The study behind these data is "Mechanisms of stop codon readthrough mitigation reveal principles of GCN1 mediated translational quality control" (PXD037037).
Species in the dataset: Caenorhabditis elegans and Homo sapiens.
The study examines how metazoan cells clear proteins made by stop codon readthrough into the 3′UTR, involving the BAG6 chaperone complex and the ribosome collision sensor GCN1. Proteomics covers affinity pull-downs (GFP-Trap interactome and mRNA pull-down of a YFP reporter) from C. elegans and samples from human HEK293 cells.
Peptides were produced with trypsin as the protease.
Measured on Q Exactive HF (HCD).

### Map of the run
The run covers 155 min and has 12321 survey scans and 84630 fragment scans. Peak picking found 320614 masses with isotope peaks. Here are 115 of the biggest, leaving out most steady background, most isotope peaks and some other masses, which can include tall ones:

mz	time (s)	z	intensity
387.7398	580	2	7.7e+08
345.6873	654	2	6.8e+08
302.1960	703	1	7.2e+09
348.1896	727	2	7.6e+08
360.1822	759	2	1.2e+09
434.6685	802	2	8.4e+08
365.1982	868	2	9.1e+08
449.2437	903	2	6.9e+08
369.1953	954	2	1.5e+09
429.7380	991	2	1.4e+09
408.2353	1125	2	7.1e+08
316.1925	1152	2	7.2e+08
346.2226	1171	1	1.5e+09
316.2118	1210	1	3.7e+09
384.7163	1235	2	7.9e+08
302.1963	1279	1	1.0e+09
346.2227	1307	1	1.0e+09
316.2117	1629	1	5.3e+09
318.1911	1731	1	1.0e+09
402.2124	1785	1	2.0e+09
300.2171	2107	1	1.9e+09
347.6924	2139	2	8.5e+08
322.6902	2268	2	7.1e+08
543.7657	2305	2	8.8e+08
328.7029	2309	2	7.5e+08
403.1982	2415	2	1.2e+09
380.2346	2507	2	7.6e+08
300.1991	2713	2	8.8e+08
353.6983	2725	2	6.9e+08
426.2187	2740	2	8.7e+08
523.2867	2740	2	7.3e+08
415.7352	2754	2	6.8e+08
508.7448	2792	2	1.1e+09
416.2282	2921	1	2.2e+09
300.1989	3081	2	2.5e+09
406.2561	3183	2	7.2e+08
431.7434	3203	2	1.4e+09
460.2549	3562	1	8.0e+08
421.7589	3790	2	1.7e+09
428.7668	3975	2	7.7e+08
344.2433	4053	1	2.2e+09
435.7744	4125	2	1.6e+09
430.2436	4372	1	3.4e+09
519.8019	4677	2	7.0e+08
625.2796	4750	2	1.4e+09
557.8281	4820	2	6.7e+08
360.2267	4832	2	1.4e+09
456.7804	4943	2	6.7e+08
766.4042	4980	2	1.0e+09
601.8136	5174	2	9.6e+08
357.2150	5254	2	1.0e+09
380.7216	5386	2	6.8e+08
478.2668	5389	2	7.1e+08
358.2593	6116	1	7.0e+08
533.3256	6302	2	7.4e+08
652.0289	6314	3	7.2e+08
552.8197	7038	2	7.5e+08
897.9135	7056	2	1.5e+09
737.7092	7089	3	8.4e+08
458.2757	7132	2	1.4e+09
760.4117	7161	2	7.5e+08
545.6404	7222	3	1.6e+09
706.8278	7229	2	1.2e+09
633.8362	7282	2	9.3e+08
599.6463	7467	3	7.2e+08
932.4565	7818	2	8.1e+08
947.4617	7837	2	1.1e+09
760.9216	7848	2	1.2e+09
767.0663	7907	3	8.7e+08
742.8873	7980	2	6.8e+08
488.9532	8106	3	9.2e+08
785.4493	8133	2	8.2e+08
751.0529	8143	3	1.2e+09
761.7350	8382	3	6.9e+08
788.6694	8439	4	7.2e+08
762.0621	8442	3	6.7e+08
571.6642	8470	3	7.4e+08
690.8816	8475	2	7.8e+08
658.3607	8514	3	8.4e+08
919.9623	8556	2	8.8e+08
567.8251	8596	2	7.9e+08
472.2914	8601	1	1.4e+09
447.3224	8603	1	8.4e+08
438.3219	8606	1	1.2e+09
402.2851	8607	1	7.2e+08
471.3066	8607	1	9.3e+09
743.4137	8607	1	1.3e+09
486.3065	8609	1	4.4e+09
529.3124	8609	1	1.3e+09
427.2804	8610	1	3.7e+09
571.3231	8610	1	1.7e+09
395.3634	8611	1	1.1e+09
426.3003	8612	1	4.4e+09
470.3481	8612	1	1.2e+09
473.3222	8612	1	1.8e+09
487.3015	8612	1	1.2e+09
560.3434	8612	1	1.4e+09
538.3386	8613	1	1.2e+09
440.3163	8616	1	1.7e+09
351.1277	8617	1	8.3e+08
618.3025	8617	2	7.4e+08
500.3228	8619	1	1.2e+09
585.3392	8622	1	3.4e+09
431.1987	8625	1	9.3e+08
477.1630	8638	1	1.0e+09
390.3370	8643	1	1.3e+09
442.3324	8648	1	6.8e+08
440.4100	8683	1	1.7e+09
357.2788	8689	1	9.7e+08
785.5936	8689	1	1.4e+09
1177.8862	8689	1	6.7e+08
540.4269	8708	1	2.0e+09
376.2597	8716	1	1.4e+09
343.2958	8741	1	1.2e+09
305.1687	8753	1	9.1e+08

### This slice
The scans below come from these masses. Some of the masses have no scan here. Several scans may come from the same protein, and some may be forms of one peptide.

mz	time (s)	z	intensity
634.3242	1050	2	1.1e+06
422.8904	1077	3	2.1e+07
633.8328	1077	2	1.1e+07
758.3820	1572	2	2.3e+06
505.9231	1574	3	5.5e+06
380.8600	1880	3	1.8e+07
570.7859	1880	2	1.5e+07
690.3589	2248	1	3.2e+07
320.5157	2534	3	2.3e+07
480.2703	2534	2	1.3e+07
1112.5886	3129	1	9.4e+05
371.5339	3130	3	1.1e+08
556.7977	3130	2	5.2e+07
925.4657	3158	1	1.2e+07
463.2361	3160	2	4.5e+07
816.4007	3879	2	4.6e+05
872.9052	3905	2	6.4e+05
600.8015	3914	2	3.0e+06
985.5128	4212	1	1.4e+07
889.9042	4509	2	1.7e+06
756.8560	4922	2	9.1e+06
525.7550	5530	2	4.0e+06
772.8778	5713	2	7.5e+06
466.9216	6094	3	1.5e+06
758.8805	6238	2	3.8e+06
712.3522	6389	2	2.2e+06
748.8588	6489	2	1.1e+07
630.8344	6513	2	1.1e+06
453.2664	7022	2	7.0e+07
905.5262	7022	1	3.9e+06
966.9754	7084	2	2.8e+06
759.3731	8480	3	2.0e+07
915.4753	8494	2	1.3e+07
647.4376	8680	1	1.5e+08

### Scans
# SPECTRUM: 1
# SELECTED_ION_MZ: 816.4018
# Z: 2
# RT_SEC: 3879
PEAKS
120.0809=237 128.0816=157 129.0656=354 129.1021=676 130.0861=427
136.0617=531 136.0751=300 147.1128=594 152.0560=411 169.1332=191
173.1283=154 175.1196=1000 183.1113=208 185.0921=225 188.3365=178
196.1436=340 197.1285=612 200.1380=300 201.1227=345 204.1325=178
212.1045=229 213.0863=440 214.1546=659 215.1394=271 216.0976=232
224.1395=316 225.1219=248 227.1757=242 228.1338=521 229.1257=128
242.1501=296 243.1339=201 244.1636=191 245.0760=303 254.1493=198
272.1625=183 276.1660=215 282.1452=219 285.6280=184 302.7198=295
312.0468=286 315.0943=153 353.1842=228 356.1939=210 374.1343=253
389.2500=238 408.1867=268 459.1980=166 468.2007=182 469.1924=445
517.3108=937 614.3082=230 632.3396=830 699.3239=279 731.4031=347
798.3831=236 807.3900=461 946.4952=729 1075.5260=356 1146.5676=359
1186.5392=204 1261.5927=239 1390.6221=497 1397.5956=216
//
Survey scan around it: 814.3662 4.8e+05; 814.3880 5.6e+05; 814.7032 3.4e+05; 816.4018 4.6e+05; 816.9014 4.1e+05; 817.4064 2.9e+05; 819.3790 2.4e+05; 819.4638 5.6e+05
Peak annotations: 175.12 -> y1, 276.17 -> y2, 389.25 -> y3, 517.31 -> y4, 632.34 -> y5, 731.40 -> y6, 946.50 -> y8, 1075.53 -> y9, 1146.57 -> y10, 1261.59 -> y11, 1390.62 -> y12, 242.15 -> b2, 224.14 -> b2-H2O, 225.12 -> b2-NH3, 353.18 -> b3-H2O, 468.20 -> b4-H2O, 469.19 -> b4-NH3, 214.15 -> a2, 807.39 -> p-H2O++, 197.13 -> internal LT-H2O, 200.14 -> internal QV-CO, 215.14 -> internal LT, 216.10 -> internal SQ, 228.13 -> internal QV, 243.13 -> internal LE, 245.08 -> internal ED
ID: QLEDAESQVN(+0.98)QLTR - 98%
Protein: Myosin-4 (unc-54, P02566)

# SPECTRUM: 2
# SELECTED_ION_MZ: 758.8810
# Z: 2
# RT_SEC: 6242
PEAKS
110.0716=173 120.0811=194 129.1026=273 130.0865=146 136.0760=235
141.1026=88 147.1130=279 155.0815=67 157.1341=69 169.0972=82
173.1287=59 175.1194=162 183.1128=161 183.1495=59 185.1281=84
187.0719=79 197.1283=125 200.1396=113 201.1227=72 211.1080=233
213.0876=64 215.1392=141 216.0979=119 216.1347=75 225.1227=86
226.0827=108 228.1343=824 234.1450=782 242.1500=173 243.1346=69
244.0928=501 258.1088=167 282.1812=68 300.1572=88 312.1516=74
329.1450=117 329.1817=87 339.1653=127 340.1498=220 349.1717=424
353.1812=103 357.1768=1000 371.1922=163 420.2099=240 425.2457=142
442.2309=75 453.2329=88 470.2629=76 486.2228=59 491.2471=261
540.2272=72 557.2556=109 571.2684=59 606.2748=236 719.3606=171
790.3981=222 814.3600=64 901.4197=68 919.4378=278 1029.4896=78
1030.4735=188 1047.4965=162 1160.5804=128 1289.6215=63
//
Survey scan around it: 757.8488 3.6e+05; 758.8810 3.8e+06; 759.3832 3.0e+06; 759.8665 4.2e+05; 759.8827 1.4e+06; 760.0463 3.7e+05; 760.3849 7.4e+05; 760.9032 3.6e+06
Peak annotations: 147.11 -> y1, 234.15 -> y2, 349.17 -> y3, 420.21 -> y4, 491.25 -> y5, 606.27 -> y6, 719.36 -> y7, 790.40 -> y8, 919.44 -> y9, 1047.50 -> y10, 1160.58 -> y11, 1289.62 -> y12, 228.13 -> b2, 357.18 -> b3, 470.26 -> b4, 129.10 -> y1-H2O, 130.09 -> y1-NH3, 216.13 -> y2-H2O, 901.42 -> y9-H2O, 1029.49 -> y10-H2O, 1030.47 -> y10-NH3, 211.11 -> b2-NH3, 339.17 -> b3-H2O, 340.15 -> b3-NH3, 453.23 -> b4-NH3, 200.14 -> a2, 329.18 -> a3, 157.13 -> internal AL-CO, 185.13 -> internal AL, 187.07 -> internal DA, 215.14 -> internal EL-CO, 216.10 -> internal NE-CO, 225.12 -> internal EL-H2O, 226.08 -> internal NE-H2O, 242.15 -> internal LQ, 243.13 -> internal EL, 244.09 -> internal NE, 258.11 -> internal QE, 300.16 -> internal ALD, 329.15 -> internal QEA, 353.18 -> internal ELQ-H2O, 371.19 -> internal ELQ, 442.23 -> internal LQEA
ID: INELQEALDAAN(+0.98)SK - 99%
Protein: Myosin-4 (unc-54, P02566)

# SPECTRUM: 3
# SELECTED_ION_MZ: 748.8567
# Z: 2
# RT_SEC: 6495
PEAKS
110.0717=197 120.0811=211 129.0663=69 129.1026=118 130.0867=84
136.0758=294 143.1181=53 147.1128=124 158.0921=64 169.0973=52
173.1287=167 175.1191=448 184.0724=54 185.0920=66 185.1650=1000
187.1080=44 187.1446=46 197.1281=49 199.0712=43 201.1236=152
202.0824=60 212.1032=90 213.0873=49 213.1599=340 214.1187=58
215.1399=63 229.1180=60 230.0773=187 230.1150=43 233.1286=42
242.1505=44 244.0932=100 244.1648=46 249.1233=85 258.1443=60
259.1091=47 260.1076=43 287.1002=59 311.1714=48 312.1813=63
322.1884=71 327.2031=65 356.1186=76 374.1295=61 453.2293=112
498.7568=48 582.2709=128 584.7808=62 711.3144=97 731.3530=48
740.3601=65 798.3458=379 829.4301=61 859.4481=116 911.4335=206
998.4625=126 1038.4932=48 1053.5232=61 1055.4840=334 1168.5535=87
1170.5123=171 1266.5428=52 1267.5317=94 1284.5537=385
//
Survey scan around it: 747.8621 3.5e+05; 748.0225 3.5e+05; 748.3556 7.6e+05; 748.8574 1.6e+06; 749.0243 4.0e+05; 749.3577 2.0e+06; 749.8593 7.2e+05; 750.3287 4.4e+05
Peak annotations: 175.12 -> y1, 322.19 -> y2, 453.23 -> y3, 582.27 -> y4, 711.31 -> y5, 798.35 -> y6, 911.43 -> y7, 998.46 -> y8, 1055.48 -> y9, 1170.51 -> y10, 1284.55 -> y11, 213.16 -> b2, 327.20 -> b3, 158.09 -> y1-NH3, 1266.54 -> y11-H2O, 1267.53 -> y11-NH3, 185.17 -> a2, 173.13 -> internal SL-CO, 201.12 -> internal SL, 202.08 -> internal ND-CO, 214.12 -> internal VN, 230.08 -> internal ND, 258.14 -> internal GSL, 287.10 -> internal NDG, 374.13 -> internal NDGS, 120.08 -> Imm-F
ID: LVNDGSLSEEMFR - 99%
Protein: Myosin-4 (unc-54, P02566)

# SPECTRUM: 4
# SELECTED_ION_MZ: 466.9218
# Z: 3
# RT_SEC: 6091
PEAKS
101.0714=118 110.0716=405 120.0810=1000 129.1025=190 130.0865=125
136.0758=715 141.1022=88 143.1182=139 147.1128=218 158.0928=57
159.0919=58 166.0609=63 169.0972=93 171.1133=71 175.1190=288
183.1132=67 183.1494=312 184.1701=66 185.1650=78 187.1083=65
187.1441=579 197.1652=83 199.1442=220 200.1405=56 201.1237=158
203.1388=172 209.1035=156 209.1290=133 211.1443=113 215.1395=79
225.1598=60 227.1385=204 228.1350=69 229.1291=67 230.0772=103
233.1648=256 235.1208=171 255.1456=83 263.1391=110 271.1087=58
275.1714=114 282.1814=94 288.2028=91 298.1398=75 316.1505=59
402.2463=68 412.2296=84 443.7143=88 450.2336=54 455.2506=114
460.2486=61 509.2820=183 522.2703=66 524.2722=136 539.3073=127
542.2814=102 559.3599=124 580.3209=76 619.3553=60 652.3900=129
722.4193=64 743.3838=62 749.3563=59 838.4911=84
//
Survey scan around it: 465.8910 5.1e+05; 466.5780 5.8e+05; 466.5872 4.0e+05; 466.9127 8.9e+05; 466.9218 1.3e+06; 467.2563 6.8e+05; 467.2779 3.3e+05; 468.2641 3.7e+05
Peak annotations: 175.12 -> y1, 288.20 -> y2, 402.25 -> y3, 539.31 -> y4, 652.39 -> y5, 838.49 -> y7, 158.09 -> y1-NH3, 233.16 -> a2, 110.07 -> Imm-H, 120.08 -> Imm-F
ID: FLNDASVLHNLR - 95%
Protein: Myosin-4 (unc-54, P02566)

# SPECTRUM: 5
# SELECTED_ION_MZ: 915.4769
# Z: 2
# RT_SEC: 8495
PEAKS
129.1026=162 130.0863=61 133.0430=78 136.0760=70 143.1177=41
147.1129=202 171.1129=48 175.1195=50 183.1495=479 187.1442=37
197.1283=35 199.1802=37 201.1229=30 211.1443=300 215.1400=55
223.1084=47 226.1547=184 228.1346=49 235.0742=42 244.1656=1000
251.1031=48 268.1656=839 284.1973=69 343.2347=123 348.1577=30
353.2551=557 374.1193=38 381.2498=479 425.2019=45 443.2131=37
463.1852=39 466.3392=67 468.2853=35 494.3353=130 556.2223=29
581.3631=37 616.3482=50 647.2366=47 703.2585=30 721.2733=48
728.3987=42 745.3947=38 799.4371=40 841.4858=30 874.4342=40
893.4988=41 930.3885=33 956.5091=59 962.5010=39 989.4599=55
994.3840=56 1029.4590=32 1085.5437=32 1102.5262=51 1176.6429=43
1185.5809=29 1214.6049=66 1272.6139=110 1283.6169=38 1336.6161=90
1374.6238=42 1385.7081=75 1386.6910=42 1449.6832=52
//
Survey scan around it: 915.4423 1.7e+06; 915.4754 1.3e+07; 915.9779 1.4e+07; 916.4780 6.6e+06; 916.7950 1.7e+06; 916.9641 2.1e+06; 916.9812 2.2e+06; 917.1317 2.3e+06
Peak annotations: 147.11 -> y1, 244.17 -> y2, 343.23 -> y3, 616.35 -> y5, 745.39 -> y6, 874.43 -> y7, 989.46 -> y8, 1336.62 -> y11, 1449.68 -> y12, 211.14 -> b2, 268.17 -> b3, 381.25 -> b4, 494.34 -> b5, 581.36 -> b6, 728.40 -> b7, 841.49 -> b8, 956.51 -> b9, 1085.54 -> b10, 1214.60 -> b11, 1374.62 -> b12, 129.10 -> y1-H2O, 130.09 -> y1-NH3, 226.15 -> y2-H2O, 1185.58 -> y10-CH4SO, 1272.61 -> y11-CH4SO, 183.15 -> a2, 353.26 -> a4, 466.34 -> a5, 143.12 -> internal LG-CO, 171.11 -> internal LG, 197.13 -> internal VP, 201.12 -> internal IS, 235.07 -> internal SM(+15.99), 284.20 -> internal LGI, 348.16 -> internal ISM(+15.99), 374.12 -> internal DEE, 463.19 -> internal SM(+15.99)LD, 133.04 -> Imm-C(cam)
ID: PLGIISM(+15.99)LDEEC(+57.02)IVPK - 99%
Protein: Myosin-4 (unc-54, P02566) (or a close relative)

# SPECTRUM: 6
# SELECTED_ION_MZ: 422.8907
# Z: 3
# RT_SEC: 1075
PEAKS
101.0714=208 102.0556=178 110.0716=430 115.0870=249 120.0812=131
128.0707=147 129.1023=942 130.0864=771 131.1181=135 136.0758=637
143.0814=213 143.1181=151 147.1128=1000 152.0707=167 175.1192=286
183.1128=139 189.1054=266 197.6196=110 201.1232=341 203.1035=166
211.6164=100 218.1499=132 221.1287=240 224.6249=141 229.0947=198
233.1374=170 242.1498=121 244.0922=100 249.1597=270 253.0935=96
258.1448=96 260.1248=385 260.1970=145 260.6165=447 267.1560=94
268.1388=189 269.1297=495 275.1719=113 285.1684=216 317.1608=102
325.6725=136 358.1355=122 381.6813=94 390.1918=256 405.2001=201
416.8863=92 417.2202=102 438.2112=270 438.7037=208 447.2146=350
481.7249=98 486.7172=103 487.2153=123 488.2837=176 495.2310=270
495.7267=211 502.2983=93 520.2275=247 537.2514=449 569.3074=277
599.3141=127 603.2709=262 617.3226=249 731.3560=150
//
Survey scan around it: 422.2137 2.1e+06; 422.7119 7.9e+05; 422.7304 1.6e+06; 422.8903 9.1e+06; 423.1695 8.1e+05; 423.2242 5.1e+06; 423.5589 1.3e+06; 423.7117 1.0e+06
Peak annotations: 147.11 -> y1, 260.20 -> y2, 488.28 -> y4, 617.32 -> y5, 285.17 -> b2, 211.62 -> b3++, 537.25 -> b4, 269.13 -> b4++, 325.67 -> b5++, 390.19 -> b6++, 447.21 -> b7++, 129.10 -> y1-H2O, 130.09 -> y1-NH3, 599.31 -> y5-H2O, 267.16 -> b2-H2O, 268.14 -> b2-NH3, 405.20 -> b3-NH3, 203.10 -> b3-NH3++, 520.23 -> b4-NH3, 260.12 -> b4-H2O++, 260.62 -> b4-NH3++, 317.16 -> b5-NH3++, 381.68 -> b6-NH3++, 438.21 -> b7-H2O++, 438.70 -> b7-NH3++, 495.23 -> b8-H2O++, 495.73 -> b8-NH3++, 101.07 -> a1, 416.89 -> p-H2O+++, 417.22 -> p-NH3+++, 229.09 -> internal NN, 244.09 -> internal EN, 253.09 -> internal HD, 358.14 -> internal ENN, 102.06 -> Imm-E, 110.07 -> Imm-H
ID: QRHDLENNLK - 99%
Protein: Myosin-4 (unc-54, P02566)

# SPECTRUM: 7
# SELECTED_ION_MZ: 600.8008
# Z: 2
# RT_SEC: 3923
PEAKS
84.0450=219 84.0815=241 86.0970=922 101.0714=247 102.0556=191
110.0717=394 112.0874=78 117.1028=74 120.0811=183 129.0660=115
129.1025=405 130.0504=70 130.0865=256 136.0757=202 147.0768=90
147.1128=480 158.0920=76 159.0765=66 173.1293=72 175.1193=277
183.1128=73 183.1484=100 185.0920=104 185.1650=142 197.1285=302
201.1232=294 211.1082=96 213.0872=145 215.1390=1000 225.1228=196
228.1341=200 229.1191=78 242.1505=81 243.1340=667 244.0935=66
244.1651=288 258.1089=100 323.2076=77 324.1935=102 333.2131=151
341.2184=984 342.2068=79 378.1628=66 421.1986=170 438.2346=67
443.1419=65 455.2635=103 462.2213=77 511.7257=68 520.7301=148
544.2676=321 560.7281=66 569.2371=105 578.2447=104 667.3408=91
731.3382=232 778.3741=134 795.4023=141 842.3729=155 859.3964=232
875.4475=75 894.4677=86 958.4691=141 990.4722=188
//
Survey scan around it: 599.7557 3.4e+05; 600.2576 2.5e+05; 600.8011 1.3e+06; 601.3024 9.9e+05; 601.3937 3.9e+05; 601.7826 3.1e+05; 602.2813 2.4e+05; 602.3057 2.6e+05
Peak annotations: 147.11 -> y1, 244.17 -> y2, 341.22 -> y3, 455.26 -> y4, 731.34 -> y6, 859.40 -> y7, 958.47 -> y8, 243.13 -> b2, 342.21 -> b3, 129.10 -> y1-H2O, 130.09 -> y1-NH3, 323.21 -> y3-H2O, 438.23 -> y4-NH3, 667.34 -> y6-CH4SO, 795.40 -> y7-CH4SO, 421.20 -> y7-H2O++, 894.47 -> y8-CH4SO, 225.12 -> b2-H2O, 324.19 -> b3-H2O, 842.37 -> b7-H2O, 102.06 -> a1, 215.14 -> a2, 228.13 -> internal VQ, 258.11 -> internal QE, 84.05 -> Imm-E-H2O, 84.08 -> Imm-K-NH3, 86.10 -> Imm-L/I, 101.07 -> Imm-Q
ID: ELVQEM(+15.99)NPPK - 99%
Protein: Myosin-4 (unc-54, P02566)

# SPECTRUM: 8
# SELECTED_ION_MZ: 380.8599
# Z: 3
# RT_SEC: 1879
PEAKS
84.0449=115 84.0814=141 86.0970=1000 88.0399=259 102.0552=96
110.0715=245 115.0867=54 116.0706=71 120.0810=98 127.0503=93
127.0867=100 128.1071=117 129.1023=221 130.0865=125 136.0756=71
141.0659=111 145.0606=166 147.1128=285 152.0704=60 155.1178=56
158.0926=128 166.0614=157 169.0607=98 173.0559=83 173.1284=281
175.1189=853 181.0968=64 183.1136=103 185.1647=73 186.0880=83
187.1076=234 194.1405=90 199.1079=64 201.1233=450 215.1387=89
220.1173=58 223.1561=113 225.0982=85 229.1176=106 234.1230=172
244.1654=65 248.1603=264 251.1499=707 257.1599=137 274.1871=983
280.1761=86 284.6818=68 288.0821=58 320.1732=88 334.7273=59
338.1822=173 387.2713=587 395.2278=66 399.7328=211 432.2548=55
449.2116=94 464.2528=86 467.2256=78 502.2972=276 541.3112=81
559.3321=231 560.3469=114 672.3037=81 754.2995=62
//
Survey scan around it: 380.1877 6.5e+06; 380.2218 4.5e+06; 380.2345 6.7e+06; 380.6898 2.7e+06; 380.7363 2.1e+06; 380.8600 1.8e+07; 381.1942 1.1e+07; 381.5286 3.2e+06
Peak annotations: 175.12 -> y1, 274.19 -> y2, 387.27 -> y3, 194.14 -> y3++, 502.30 -> y4, 251.15 -> b2, 338.18 -> b3, 467.23 -> b4, 754.30 -> b7, 158.09 -> y1-NH3, 257.16 -> y2-NH3, 541.31 -> y5-H2O, 320.17 -> b3-H2O, 449.21 -> b4-H2O, 223.16 -> a2, 145.06 -> internal N(+0.98)G-CO, 173.06 -> internal N(+0.98)G, 201.12 -> internal DL-CO, 225.10 -> internal HS, 229.12 -> internal DL, 288.08 -> internal N(+0.98)GD, 84.04 -> Imm-E-H2O, 86.10 -> Imm-L/I, 88.04 -> Imm-D, 102.06 -> Imm-E, 110.07 -> Imm-H
ID: LHSEN(+0.98)GDLVR - 95%
Protein: Myosin-4 (unc-54, P02566)

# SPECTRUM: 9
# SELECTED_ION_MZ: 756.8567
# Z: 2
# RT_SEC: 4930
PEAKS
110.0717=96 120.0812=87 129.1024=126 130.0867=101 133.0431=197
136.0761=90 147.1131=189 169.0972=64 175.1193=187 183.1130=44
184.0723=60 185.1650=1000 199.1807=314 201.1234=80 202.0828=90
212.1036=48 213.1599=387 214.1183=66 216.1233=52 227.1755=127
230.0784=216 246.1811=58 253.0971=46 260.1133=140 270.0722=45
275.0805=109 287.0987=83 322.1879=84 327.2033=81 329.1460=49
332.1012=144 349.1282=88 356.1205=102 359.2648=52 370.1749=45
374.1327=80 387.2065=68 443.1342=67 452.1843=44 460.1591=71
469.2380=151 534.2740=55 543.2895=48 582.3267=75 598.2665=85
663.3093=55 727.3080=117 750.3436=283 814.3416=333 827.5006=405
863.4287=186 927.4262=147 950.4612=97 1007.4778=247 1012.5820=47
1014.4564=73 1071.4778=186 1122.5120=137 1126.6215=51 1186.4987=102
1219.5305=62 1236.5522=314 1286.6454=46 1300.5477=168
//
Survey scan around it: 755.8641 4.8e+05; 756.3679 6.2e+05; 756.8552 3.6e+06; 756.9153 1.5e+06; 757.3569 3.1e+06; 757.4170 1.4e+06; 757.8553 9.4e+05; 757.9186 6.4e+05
Compared with scan 3, the neutral mass is about 16.00 Da heavier. Recurring here: scan 3's b2, b3, y1 and y2. Shifted by that mass: that scan's y4 to 598.27, y5 to 727.31, y6 to 814.34, y7 to 927.43, y8 to 1014.46.
Peak annotations: 175.12 -> y1, 322.19 -> y2, 598.27 -> y4, 727.31 -> y5, 814.34 -> y6, 927.43 -> y7, 1014.46 -> y8, 1071.48 -> y9, 1186.50 -> y10, 1300.55 -> y11, 213.16 -> b2, 327.20 -> b3, 663.31 -> y5-CH4SO, 750.34 -> y6-CH4SO, 863.43 -> y7-CH4SO, 950.46 -> y8-CH4SO, 1007.48 -> y9-CH4SO, 1122.51 -> y10-CH4SO, 1236.55 -> y11-CH4SO, 185.17 -> a2, 287.10 -> internal NDG, 329.15 -> internal VND, 374.13 -> internal NDGS, 120.08 -> Imm-F
ID: LVNDGSLSEEM(+15.99)FR - 99%
Protein: Myosin-4 (unc-54, P02566)
Likely also present: LIC(+57.02)NGQPASNVLVK/2 at m/z 756.92, with 147.11 -> y1, 227.18 -> b2, 246.18 -> y2, 359.26 -> y3, 387.21 -> b3, 827.50 -> y8, 1012.58 -> y10, 1126.62 -> y11, 1286.65 -> y12

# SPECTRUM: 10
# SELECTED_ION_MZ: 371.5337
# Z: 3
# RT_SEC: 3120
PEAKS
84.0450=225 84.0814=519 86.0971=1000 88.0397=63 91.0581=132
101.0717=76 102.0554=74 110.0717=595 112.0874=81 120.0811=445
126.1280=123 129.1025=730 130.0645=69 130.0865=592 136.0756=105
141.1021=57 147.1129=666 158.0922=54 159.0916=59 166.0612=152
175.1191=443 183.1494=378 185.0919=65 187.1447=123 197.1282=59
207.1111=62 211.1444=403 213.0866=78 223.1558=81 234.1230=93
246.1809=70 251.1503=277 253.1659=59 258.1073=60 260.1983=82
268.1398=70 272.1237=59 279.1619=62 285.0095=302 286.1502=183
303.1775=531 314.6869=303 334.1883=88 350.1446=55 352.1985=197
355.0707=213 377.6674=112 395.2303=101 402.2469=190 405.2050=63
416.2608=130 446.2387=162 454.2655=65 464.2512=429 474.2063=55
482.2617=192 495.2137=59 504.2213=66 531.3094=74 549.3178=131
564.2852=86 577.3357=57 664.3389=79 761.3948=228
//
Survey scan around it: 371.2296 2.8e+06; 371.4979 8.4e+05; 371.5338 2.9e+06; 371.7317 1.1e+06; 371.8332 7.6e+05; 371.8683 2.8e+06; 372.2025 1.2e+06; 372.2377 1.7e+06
Peak annotations: 175.12 -> y1, 303.18 -> y2, 402.25 -> y3, 549.32 -> y4, 664.34 -> y5, 761.39 -> y6, 352.20 -> b3, 158.09 -> y1-NH3, 286.15 -> y2-NH3, 197.13 -> b2-H2O, 334.19 -> b3-H2O, 187.14 -> a2, 350.14 -> internal HPD, 84.05 -> Imm-Q-NH3, 86.10 -> Imm-L/I, 88.04 -> Imm-D, 101.07 -> Imm-Q, 110.07 -> Imm-H, 112.09 -> Imm-R-NH3, 120.08 -> Imm-F
ID: TLHPDFVQR - 99%
Protein: Myosin-4 (unc-54, P02566) (or a close relative)

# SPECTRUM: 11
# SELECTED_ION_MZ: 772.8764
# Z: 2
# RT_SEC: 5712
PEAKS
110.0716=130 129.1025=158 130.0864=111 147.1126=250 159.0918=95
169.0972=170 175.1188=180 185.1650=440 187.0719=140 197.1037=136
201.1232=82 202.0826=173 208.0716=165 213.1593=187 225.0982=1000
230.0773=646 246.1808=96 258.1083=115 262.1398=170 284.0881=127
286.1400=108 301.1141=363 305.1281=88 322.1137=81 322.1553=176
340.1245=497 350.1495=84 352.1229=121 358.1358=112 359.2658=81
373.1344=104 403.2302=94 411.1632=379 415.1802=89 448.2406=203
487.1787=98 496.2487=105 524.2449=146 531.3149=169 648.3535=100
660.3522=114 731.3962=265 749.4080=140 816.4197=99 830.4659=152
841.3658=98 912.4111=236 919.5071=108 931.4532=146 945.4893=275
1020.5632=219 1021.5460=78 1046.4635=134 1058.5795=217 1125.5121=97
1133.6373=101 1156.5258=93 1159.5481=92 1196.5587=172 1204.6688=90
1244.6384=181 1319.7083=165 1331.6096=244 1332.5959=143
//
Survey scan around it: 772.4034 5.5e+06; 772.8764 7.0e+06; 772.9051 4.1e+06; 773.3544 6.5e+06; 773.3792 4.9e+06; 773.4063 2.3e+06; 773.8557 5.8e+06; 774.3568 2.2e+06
Peak annotations: none made
ID: unidentified

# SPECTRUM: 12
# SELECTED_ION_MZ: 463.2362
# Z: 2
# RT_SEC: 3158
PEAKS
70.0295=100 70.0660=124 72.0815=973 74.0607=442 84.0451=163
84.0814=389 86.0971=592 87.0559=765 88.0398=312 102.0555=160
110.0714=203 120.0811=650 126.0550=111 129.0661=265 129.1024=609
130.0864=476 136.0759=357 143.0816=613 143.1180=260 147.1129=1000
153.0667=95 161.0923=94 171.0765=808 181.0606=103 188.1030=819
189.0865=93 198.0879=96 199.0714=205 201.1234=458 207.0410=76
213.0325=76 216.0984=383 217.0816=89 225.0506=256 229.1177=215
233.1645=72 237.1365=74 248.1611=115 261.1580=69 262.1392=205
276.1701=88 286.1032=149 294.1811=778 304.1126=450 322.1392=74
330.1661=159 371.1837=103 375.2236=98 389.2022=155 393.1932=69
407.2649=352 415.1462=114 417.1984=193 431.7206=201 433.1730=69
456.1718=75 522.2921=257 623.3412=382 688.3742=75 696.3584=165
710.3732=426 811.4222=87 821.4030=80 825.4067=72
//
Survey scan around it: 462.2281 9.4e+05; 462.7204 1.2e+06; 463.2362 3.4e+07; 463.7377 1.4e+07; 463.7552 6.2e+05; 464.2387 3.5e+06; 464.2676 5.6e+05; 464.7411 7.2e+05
Peak annotations: 147.11 -> y1, 294.18 -> y2, 407.26 -> y3, 522.29 -> y4, 623.34 -> y5, 710.37 -> y6, 811.42 -> y7, 216.10 -> b2, 129.10 -> y1-H2O, 130.09 -> y1-NH3, 276.17 -> y2-H2O, 198.09 -> b2-H2O, 199.07 -> b2-NH3, 286.10 -> b3-NH3, 87.06 -> a1, 188.10 -> a2, 161.09 -> internal TS-CO, 171.08 -> internal TS-H2O, 189.09 -> internal TS, 201.12 -> internal DL-CO, 217.08 -> internal TD, 229.12 -> internal DL, 233.16 -> internal LF-CO, 261.16 -> internal LF, 304.11 -> internal STD, 330.17 -> internal TDL, 417.20 -> internal STDL, 74.06 -> Imm-T, 84.08 -> Imm-K-NH3, 86.10 -> Imm-L/I, 88.04 -> Imm-D, 120.08 -> Imm-F
ID: NTSTDLFK - 95%
Protein: Myosin-4 (unc-54, P02566)

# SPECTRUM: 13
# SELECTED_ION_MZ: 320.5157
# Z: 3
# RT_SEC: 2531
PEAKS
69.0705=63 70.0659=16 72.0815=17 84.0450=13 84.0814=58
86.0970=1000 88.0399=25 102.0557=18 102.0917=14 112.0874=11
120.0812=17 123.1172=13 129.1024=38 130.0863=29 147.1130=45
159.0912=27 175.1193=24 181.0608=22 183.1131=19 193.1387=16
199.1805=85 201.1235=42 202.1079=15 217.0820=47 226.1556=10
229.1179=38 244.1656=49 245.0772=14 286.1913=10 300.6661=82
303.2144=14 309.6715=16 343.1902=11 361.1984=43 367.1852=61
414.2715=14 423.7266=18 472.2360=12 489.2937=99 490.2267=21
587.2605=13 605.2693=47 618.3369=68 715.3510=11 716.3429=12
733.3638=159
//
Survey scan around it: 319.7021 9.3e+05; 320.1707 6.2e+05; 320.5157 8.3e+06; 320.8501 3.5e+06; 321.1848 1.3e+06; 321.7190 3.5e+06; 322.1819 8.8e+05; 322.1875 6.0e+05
Peak annotations: 147.11 -> y1, 303.21 -> y2, 489.29 -> y3, 618.34 -> y4, 309.67 -> y4++, 733.36 -> y5, 367.19 -> y5++, 423.73 -> y6++, 129.10 -> y1-H2O, 130.09 -> y1-NH3, 286.19 -> y2-NH3, 300.67 -> y4-H2O++, 715.35 -> y5-H2O, 716.34 -> y5-NH3, 199.18 -> a2, 201.12 -> internal ID-CO, 217.08 -> internal DE-CO, 229.12 -> internal ID, 245.08 -> internal DE, 343.19 -> internal WR, 587.26 -> internal DEWR, 84.05 -> Imm-E-H2O, 84.08 -> Imm-K-NH3, 86.10 -> Imm-L/I, 88.04 -> Imm-D, 102.06 -> Imm-E, 112.09 -> Imm-R-NH3, 159.09 -> Imm-W
ID: IIDEWRK - 99%
Protein: Myosin-4 (unc-54, P02566)

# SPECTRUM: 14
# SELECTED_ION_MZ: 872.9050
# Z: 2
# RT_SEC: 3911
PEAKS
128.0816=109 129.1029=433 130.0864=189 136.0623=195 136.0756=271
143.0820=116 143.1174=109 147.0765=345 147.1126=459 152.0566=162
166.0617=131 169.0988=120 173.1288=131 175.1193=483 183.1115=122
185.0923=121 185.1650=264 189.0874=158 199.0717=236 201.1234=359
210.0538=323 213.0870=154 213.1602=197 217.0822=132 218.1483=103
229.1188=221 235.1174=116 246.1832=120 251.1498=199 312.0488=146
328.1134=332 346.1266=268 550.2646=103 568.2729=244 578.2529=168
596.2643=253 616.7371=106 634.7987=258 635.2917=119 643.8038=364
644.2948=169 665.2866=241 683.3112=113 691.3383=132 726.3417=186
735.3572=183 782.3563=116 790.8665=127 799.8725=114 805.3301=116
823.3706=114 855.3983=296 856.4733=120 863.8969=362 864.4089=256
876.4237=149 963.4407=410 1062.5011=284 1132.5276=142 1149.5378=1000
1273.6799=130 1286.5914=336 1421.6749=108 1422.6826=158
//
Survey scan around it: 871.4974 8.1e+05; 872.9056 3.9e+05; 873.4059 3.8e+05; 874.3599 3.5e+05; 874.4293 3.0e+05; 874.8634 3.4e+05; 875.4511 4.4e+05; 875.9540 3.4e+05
Peak annotations: 147.08 -> y1, 963.44 -> y8, 1062.50 -> y9, 1149.54 -> y10, 1286.59 -> y11, 643.80 -> y11++, 217.08 -> b2, 346.13 -> b3, 596.26 -> b5, 683.31 -> b6, 782.36 -> b7, 735.36 -> b13++, 799.87 -> b14++, 1132.53 -> y10-NH3, 634.80 -> y11-H2O++, 635.29 -> y11-NH3++, 691.34 -> y12-H2O++, 199.07 -> b2-H2O, 328.11 -> b3-H2O, 578.25 -> b5-H2O, 665.29 -> b6-H2O, 726.34 -> b13-H2O++, 790.87 -> b14-H2O++, 189.09 -> a2, 568.27 -> a5, 863.90 -> p-H2O++, 251.15 -> internal LH
ID: ESELHSVSSRLEDEQ - 99%
Protein: Myosin-4 (unc-54, P02566)

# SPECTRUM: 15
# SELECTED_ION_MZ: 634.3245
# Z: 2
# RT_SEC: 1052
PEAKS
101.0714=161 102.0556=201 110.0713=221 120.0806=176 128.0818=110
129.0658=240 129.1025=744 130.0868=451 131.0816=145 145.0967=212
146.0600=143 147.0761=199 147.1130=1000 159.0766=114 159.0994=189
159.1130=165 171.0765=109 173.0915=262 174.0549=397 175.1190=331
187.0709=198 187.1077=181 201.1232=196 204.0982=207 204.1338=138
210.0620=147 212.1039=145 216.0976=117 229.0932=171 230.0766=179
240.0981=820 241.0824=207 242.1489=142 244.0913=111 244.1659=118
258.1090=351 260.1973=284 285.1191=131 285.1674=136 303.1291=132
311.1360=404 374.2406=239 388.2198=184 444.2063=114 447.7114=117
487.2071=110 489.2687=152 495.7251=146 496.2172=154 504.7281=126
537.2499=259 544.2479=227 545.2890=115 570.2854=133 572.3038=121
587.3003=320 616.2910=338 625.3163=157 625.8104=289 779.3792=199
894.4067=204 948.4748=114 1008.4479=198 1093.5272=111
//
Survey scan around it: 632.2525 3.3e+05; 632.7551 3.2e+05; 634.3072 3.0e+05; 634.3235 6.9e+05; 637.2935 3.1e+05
Against scan 6, the neutral mass is about 0.98 Da heavier. Shared peaks include scan 6's b2, b4, y1 and y2. Moved by the same mass, divided by the ion's charge: scan 6's b7++ to 447.71, y4 to 489.27.
Peak annotations: 147.11 -> y1, 260.20 -> y2, 374.24 -> y3, 489.27 -> y4, 285.17 -> b2, 537.25 -> b4, 779.38 -> b6, 894.41 -> b7, 447.71 -> b7++, 1008.45 -> b8, 504.73 -> b8++, 129.10 -> y1-H2O, 130.09 -> y1-NH3, 495.73 -> b8-H2O++, 496.22 -> b8-NH3++, 101.07 -> a1, 625.32 -> p-H2O++, 625.81 -> p-NH3++, 102.06 -> Imm-E, 110.07 -> Imm-H
ID: QRHDLEN(+0.98)NLK - 99%
Protein: Myosin-4 (unc-54, P02566)

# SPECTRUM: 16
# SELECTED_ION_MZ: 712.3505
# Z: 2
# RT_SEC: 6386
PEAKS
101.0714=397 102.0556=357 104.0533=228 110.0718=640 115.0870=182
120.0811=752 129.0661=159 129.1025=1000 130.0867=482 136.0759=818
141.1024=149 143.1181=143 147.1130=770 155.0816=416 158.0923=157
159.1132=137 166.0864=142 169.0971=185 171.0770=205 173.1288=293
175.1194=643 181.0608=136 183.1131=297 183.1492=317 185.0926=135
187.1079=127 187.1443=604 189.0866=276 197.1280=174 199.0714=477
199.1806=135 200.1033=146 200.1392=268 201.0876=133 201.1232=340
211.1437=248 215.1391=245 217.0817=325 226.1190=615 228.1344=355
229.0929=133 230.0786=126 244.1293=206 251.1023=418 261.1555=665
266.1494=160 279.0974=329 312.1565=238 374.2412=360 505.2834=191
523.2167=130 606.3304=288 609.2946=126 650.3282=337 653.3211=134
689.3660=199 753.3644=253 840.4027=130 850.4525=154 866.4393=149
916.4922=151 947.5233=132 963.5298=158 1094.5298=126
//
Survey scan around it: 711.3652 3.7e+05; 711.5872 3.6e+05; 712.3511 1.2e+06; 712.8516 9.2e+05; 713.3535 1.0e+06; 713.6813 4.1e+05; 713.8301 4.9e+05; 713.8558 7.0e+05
Peak annotations: 147.11 -> y1, 261.16 -> y2, 374.24 -> y3, 505.28 -> y4, 606.33 -> y5, 753.36 -> y6, 866.44 -> y7, 1094.53 -> y9, 217.08 -> b2, 129.10 -> y1-H2O, 130.09 -> y1-NH3, 244.13 -> y2-NH3, 689.37 -> y6-CH4SO, 916.49 -> y8-CH4SO, 199.07 -> b2-H2O, 312.16 -> b3-H2O, 653.32 -> b6-H2O, 102.06 -> a1, 189.09 -> a2, 104.05 -> Imm-M
ID: ESLNNLM(+15.99)TMLNK - 99%
Protein: Myosin-4 (unc-54, P02566)

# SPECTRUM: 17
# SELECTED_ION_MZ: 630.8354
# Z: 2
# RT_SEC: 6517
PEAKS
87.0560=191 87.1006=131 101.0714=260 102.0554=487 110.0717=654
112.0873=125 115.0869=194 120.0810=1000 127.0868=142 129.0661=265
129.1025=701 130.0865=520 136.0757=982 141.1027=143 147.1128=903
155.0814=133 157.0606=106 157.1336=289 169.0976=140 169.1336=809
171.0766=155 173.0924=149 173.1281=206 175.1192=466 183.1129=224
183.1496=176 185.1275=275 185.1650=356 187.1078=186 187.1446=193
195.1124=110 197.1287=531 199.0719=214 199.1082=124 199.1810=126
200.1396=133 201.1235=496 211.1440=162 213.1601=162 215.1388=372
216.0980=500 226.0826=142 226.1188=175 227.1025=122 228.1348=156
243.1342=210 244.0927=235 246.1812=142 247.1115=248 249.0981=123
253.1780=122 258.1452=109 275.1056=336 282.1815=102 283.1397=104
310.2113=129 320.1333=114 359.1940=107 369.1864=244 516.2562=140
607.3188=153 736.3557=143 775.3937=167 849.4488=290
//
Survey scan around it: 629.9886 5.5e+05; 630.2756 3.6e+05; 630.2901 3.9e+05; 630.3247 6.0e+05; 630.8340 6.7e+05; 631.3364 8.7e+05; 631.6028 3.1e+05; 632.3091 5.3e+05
Peak annotations: 147.11 -> y1, 607.32 -> y6, 736.36 -> y7, 849.45 -> y8, 216.10 -> b2, 129.10 -> y1-H2O, 130.09 -> y1-NH3, 200.14 -> y2-H2O, 201.12 -> y2-NH3, 199.07 -> b2-NH3, 310.21 -> internal PVL, 87.06 -> Imm-N, 102.06 -> Imm-E, 120.08 -> Imm-F
ID: TNPVLEAFGNAK - 85%; else something unlisted - 15%
Protein: Myosin-4 (unc-54, P02566) (or a close relative)

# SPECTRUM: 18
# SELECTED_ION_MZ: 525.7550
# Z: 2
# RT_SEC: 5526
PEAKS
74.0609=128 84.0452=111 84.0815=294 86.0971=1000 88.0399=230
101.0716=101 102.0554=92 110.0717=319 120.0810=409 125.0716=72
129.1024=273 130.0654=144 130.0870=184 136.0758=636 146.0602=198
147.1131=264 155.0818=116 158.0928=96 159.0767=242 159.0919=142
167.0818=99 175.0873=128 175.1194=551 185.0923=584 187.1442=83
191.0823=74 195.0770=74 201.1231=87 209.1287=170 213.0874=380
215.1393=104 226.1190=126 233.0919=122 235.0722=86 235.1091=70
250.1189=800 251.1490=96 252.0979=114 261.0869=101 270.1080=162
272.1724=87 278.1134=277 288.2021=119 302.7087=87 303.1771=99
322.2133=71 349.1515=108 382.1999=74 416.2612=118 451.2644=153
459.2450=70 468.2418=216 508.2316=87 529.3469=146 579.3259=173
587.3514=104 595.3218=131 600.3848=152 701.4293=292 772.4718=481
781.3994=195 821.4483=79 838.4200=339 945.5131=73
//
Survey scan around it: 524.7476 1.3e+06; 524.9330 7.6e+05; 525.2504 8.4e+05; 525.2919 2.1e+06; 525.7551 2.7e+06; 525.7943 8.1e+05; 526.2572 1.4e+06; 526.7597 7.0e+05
Peak annotations: 175.12 -> y1, 288.20 -> y2, 451.26 -> y3, 579.33 -> y4, 781.40 -> y5, 838.42 -> y6, 468.24 -> y7++, 213.09 -> b2, 270.11 -> b3, 158.09 -> y1-NH3, 195.08 -> b2-H2O, 252.10 -> b3-H2O, 88.04 -> a1, 185.09 -> a2, 155.08 -> internal PG, 84.05 -> Imm-Q-NH3, 86.10 -> Imm-L/I, 101.07 -> Imm-Q, 136.08 -> Imm-Y, 159.09 -> Imm-W
ID: DPGW(+15.99)QYLR - 75%; else something unlisted - 25%
Protein: Myosin-4 (unc-54, P02566), if the peptide is right

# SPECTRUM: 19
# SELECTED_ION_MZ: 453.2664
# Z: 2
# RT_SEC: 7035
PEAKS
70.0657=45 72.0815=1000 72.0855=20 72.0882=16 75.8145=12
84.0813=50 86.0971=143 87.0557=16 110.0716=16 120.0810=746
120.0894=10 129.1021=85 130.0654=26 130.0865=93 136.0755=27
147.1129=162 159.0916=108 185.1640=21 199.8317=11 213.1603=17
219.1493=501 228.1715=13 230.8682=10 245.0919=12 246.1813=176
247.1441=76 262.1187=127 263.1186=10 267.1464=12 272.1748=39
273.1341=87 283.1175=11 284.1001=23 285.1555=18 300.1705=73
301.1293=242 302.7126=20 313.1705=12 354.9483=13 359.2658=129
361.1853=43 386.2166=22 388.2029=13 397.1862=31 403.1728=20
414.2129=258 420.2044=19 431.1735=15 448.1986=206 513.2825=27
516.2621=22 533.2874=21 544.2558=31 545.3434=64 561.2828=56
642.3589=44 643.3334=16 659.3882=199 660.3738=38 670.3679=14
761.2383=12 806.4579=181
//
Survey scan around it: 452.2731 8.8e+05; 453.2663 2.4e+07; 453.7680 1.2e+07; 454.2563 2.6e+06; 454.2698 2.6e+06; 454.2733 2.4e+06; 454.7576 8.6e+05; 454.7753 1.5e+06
Peak annotations: 147.11 -> y1, 246.18 -> y2, 359.27 -> y3, 545.34 -> y4, 659.39 -> y5, 806.46 -> y6, 247.14 -> b2, 361.19 -> b3, 129.10 -> y1-H2O, 130.09 -> y1-NH3, 228.17 -> y2-H2O, 642.36 -> y5-NH3, 219.15 -> a2, 185.16 -> internal LV-CO, 213.16 -> internal LV, 262.12 -> internal FN, 272.17 -> internal WL-CO, 273.13 -> internal NW-CO, 300.17 -> internal WL, 301.13 -> internal NW, 414.21 -> internal NWL, 448.20 -> internal FNW, 513.28 -> internal NWLV, 561.28 -> internal FNWL, 72.08 -> Imm-V, 84.08 -> Imm-K-NH3, 86.10 -> Imm-L/I, 87.06 -> Imm-N, 120.08 -> Imm-F, 159.09 -> Imm-W
ID: VFNWLVK - 99%
Protein: Myosin-4 (unc-54, P02566)

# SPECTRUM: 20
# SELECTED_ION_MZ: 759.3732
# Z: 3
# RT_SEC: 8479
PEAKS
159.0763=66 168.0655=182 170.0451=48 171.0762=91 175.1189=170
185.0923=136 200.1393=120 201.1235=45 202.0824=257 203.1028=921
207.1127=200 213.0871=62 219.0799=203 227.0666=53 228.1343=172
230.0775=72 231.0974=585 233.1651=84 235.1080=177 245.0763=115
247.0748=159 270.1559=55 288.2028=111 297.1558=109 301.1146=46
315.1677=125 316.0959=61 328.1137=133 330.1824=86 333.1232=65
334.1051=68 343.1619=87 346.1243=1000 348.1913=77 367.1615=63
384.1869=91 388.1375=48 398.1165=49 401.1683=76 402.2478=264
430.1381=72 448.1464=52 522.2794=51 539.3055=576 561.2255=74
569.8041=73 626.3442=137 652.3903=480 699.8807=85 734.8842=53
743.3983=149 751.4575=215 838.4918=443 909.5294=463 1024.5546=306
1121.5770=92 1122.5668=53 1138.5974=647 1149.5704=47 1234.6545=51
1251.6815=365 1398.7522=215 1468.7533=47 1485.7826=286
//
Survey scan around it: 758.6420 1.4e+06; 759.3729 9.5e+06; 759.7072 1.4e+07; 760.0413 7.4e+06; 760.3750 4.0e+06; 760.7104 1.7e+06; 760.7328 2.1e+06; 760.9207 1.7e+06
Relative to scan 4, this peptide measures about 877.35 Da heavier. Recurring here: that scan's y1, y2, y3, y4, y5 and y7.
Peak annotations: 175.12 -> y1, 288.20 -> y2, 402.25 -> y3, 539.31 -> y4, 270.16 -> y4++, 652.39 -> y5, 751.46 -> y6, 838.49 -> y7, 909.53 -> y8, 1024.55 -> y9, 1138.60 -> y10, 569.80 -> y10++, 1251.68 -> y11, 626.34 -> y11++, 1398.75 -> y12, 699.88 -> y12++, 1485.78 -> y13, 743.40 -> y13++, 231.10 -> b2, 346.12 -> b3, 522.28 -> y4-NH3, 1121.58 -> y10-NH3, 1234.65 -> y11-NH3, 1468.75 -> y13-NH3, 734.88 -> y13-NH3++, 213.09 -> b2-H2O, 328.11 -> b3-H2O, 203.10 -> a2, 159.08 -> internal AS, 200.14 -> internal NL-CO, 201.12 -> internal LS, 202.08 -> internal SN, 207.11 -> internal SF-CO, 219.08 -> internal MS, 227.07 -> internal ED-H2O, 228.13 -> internal NL, 230.08 -> internal ND, 235.11 -> internal SF, 245.08 -> internal ED, 247.07 -> internal DM, 297.16 -> internal SNL-H2O, 301.11 -> internal NDA, 315.17 -> internal SNL, 316.10 -> internal DMS-H2O, 330.18 -> internal LSF-H2O, 333.12 -> internal MSN, 334.11 -> internal DMS, 343.16 -> internal LND, 348.19 -> internal LSF
ID: TEDMSNLSFLNDASVLHNLR - 99%
Protein: Myosin-4 (unc-54, P02566)

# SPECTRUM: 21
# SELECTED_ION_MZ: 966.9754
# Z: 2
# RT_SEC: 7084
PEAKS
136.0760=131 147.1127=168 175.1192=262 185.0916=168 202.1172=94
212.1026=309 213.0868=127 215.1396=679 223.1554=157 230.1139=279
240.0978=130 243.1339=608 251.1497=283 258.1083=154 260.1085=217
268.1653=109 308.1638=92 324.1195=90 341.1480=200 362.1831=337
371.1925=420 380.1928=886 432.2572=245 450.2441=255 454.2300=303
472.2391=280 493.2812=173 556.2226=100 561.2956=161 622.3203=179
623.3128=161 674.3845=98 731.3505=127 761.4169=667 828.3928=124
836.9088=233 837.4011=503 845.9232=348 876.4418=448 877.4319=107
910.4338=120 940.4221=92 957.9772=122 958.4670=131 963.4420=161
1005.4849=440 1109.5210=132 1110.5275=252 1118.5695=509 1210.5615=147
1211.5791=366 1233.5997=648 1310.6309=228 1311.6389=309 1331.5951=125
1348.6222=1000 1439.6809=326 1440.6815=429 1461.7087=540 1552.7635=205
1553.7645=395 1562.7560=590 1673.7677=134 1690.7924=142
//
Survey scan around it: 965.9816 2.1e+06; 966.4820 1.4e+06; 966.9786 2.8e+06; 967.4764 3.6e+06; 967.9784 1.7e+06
Peak annotations: 147.11 -> y1, 432.26 -> y3, 561.30 -> y4, 674.38 -> y5, 761.42 -> y6, 876.44 -> y7, 1005.48 -> y8, 1118.57 -> y9, 1233.60 -> y10, 1348.62 -> y11, 1461.71 -> y12, 731.35 -> y12++, 1562.76 -> y13, 910.43 -> y15++, 243.13 -> b2, 371.19 -> b3, 472.24 -> b4, 1331.60 -> y11-NH3, 836.91 -> y14-H2O++, 837.40 -> y14-NH3++, 454.23 -> b4-H2O, 215.14 -> a2, 957.98 -> p-H2O++, 958.47 -> p-NH3++, 202.12 -> internal QT-CO, 212.10 -> internal QT-H2O, 230.11 -> internal QT, 240.10 -> internal EQ-H2O, 258.11 -> internal EQ
ID: LEQTLDDLEDSLEREK - 99%
Protein: Myosin-4 (unc-54, P02566)

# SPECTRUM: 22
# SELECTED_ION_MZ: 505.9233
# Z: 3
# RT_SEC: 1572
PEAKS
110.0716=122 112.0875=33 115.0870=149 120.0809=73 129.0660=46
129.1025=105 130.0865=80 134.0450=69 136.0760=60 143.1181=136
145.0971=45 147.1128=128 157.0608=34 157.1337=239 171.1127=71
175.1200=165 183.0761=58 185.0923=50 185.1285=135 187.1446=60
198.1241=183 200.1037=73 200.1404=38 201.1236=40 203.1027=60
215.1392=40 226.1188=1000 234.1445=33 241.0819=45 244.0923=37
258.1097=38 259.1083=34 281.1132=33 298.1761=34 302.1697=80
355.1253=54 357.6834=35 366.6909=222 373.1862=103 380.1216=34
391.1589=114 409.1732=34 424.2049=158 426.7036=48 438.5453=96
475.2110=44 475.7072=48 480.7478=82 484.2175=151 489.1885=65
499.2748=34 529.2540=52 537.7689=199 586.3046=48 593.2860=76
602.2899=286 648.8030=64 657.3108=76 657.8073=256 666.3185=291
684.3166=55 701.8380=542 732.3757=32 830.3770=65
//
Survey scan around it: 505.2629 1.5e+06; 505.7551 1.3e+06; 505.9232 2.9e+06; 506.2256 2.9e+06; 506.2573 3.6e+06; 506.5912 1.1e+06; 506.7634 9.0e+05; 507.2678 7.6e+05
Peak annotations: 175.12 -> y1, 302.17 -> y5++, 732.38 -> y6, 366.69 -> y6++, 424.20 -> y7++, 480.75 -> y8++, 537.77 -> y9++, 602.29 -> y10++, 666.32 -> y11++, 701.84 -> y12++, 185.13 -> b2, 499.27 -> y4-NH3, 586.30 -> y5-NH3, 357.68 -> y6-H2O++, 830.38 -> y7-NH3, 529.25 -> y9-NH3++, 593.29 -> y10-H2O++, 657.31 -> y11-H2O++, 657.81 -> y11-NH3++, 157.13 -> a2, 200.10 -> internal AQ, 244.09 -> internal EN, 258.11 -> internal QE, 112.09 -> Imm-R-NH3
ID: IAQENIDESGRQR - 99%
Protein: Myosin-4 (unc-54, P02566)

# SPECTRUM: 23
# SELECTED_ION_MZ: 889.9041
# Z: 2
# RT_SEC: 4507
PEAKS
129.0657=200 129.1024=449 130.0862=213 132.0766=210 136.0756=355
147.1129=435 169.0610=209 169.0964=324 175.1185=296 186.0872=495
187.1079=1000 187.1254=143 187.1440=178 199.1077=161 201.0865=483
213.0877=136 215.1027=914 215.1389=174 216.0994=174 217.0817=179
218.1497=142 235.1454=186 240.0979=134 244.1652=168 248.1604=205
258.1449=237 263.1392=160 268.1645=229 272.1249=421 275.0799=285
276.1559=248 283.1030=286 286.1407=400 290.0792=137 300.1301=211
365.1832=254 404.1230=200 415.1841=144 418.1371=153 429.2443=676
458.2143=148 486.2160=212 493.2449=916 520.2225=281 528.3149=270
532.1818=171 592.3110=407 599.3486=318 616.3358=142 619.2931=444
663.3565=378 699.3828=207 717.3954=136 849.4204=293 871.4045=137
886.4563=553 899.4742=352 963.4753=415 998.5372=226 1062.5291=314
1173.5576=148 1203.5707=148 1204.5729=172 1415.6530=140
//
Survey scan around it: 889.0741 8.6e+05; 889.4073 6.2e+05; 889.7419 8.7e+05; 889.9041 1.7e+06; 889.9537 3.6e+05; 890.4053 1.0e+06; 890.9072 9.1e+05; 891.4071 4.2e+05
Peak annotations: 147.11 -> y1, 218.15 -> y2, 365.18 -> y3, 493.24 -> y5, 592.31 -> y6, 663.36 -> y7, 849.42 -> y8, 963.48 -> y9, 1062.53 -> y10, 186.09 -> b2, 300.13 -> b3, 129.10 -> y1-H2O, 130.09 -> y1-NH3, 429.24 -> y5-CH4SO, 528.31 -> y6-CH4SO, 599.35 -> y7-CH4SO, 899.47 -> y9-CH4SO, 998.54 -> y10-CH4SO, 1173.56 -> y11-NH3, 169.06 -> b2-NH3, 283.10 -> b3-NH3, 404.12 -> internal NC(+57.02)E, 418.14 -> internal C(+57.02)EQ, 532.18 -> internal QNC(+57.02)E
ID: GQNC(+57.02)EQVNWAVGAM(+15.99)AK - 99%
Protein: Myosin-4 (unc-54, P02566)

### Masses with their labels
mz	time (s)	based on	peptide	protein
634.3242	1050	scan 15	QRHDLEN(+0.98)NLK	unc-54
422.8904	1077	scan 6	QRHDLENNLK	unc-54
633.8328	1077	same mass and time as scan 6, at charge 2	QRHDLENNLK	unc-54
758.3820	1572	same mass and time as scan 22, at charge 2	IAQENIDESGRQR	unc-54
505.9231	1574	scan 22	IAQENIDESGRQR	unc-54
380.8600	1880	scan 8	LHSEN(+0.98)GDLVR	unc-54
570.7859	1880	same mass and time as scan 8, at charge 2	LHSEN(+0.98)GDLVR	unc-54
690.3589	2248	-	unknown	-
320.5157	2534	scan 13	IIDEWRK	unc-54
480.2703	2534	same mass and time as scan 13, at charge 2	IIDEWRK	unc-54
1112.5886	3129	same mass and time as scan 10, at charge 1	TLHPDFVQR	unc-54 (or a close relative)
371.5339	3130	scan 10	TLHPDFVQR	unc-54 (or a close relative)
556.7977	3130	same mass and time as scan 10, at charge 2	TLHPDFVQR	unc-54 (or a close relative)
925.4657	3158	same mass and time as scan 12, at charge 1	NTSTDLFK	unc-54
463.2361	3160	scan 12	NTSTDLFK	unc-54
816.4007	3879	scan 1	QLEDAESQVN(+0.98)QLTR	unc-54
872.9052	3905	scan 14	ESELHSVSSRLEDEQ	unc-54
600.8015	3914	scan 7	ELVQEM(+15.99)NPPK	unc-54
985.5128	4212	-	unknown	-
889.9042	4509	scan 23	GQNC(+57.02)EQVNWAVGAM(+15.99)AK	unc-54
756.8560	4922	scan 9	LVNDGSLSEEM(+15.99)FR	unc-54
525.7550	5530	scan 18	DPGW(+15.99)QYLR (uncertain)	unc-54, if the peptide is right
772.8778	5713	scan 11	unknown	-
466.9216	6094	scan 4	FLNDASVLHNLR	unc-54
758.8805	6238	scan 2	INELQEALDAAN(+0.98)SK	unc-54
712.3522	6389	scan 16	ESLNNLM(+15.99)TMLNK	unc-54
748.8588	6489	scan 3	LVNDGSLSEEMFR	unc-54
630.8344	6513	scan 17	TNPVLEAFGNAK	unc-54 (or a close relative)
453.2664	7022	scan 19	VFNWLVK	unc-54
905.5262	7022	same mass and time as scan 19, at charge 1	VFNWLVK	unc-54
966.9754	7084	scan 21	LEQTLDDLEDSLEREK	unc-54
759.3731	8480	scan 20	TEDMSNLSFLNDASVLHNLR	unc-54
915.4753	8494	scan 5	PLGIISM(+15.99)LDEEC(+57.02)IVPK	unc-54 (or a close relative)
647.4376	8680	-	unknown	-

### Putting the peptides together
- Scans 1, 2, 3, 4, 5, 6, 7, 8, 9, 10, 12, 13, 14, 15, 16, 17, 19, 20, 21, 22 and 23: 19 peptides of Myosin-4 (unc-54, P02566). These scans cover residues 70-79, 83-102, 221-232, 412-427, 433-439, 526-541, 660-671, 720-728, 754-766, 1036-1051, 1070-1090, 1093-1107, 1289-1312, 1406-1419, 1461-1467 and 1485-1492 of its 1963 residues. 3 of the peptides could also come from a close relative. Scan 18 may belong here too.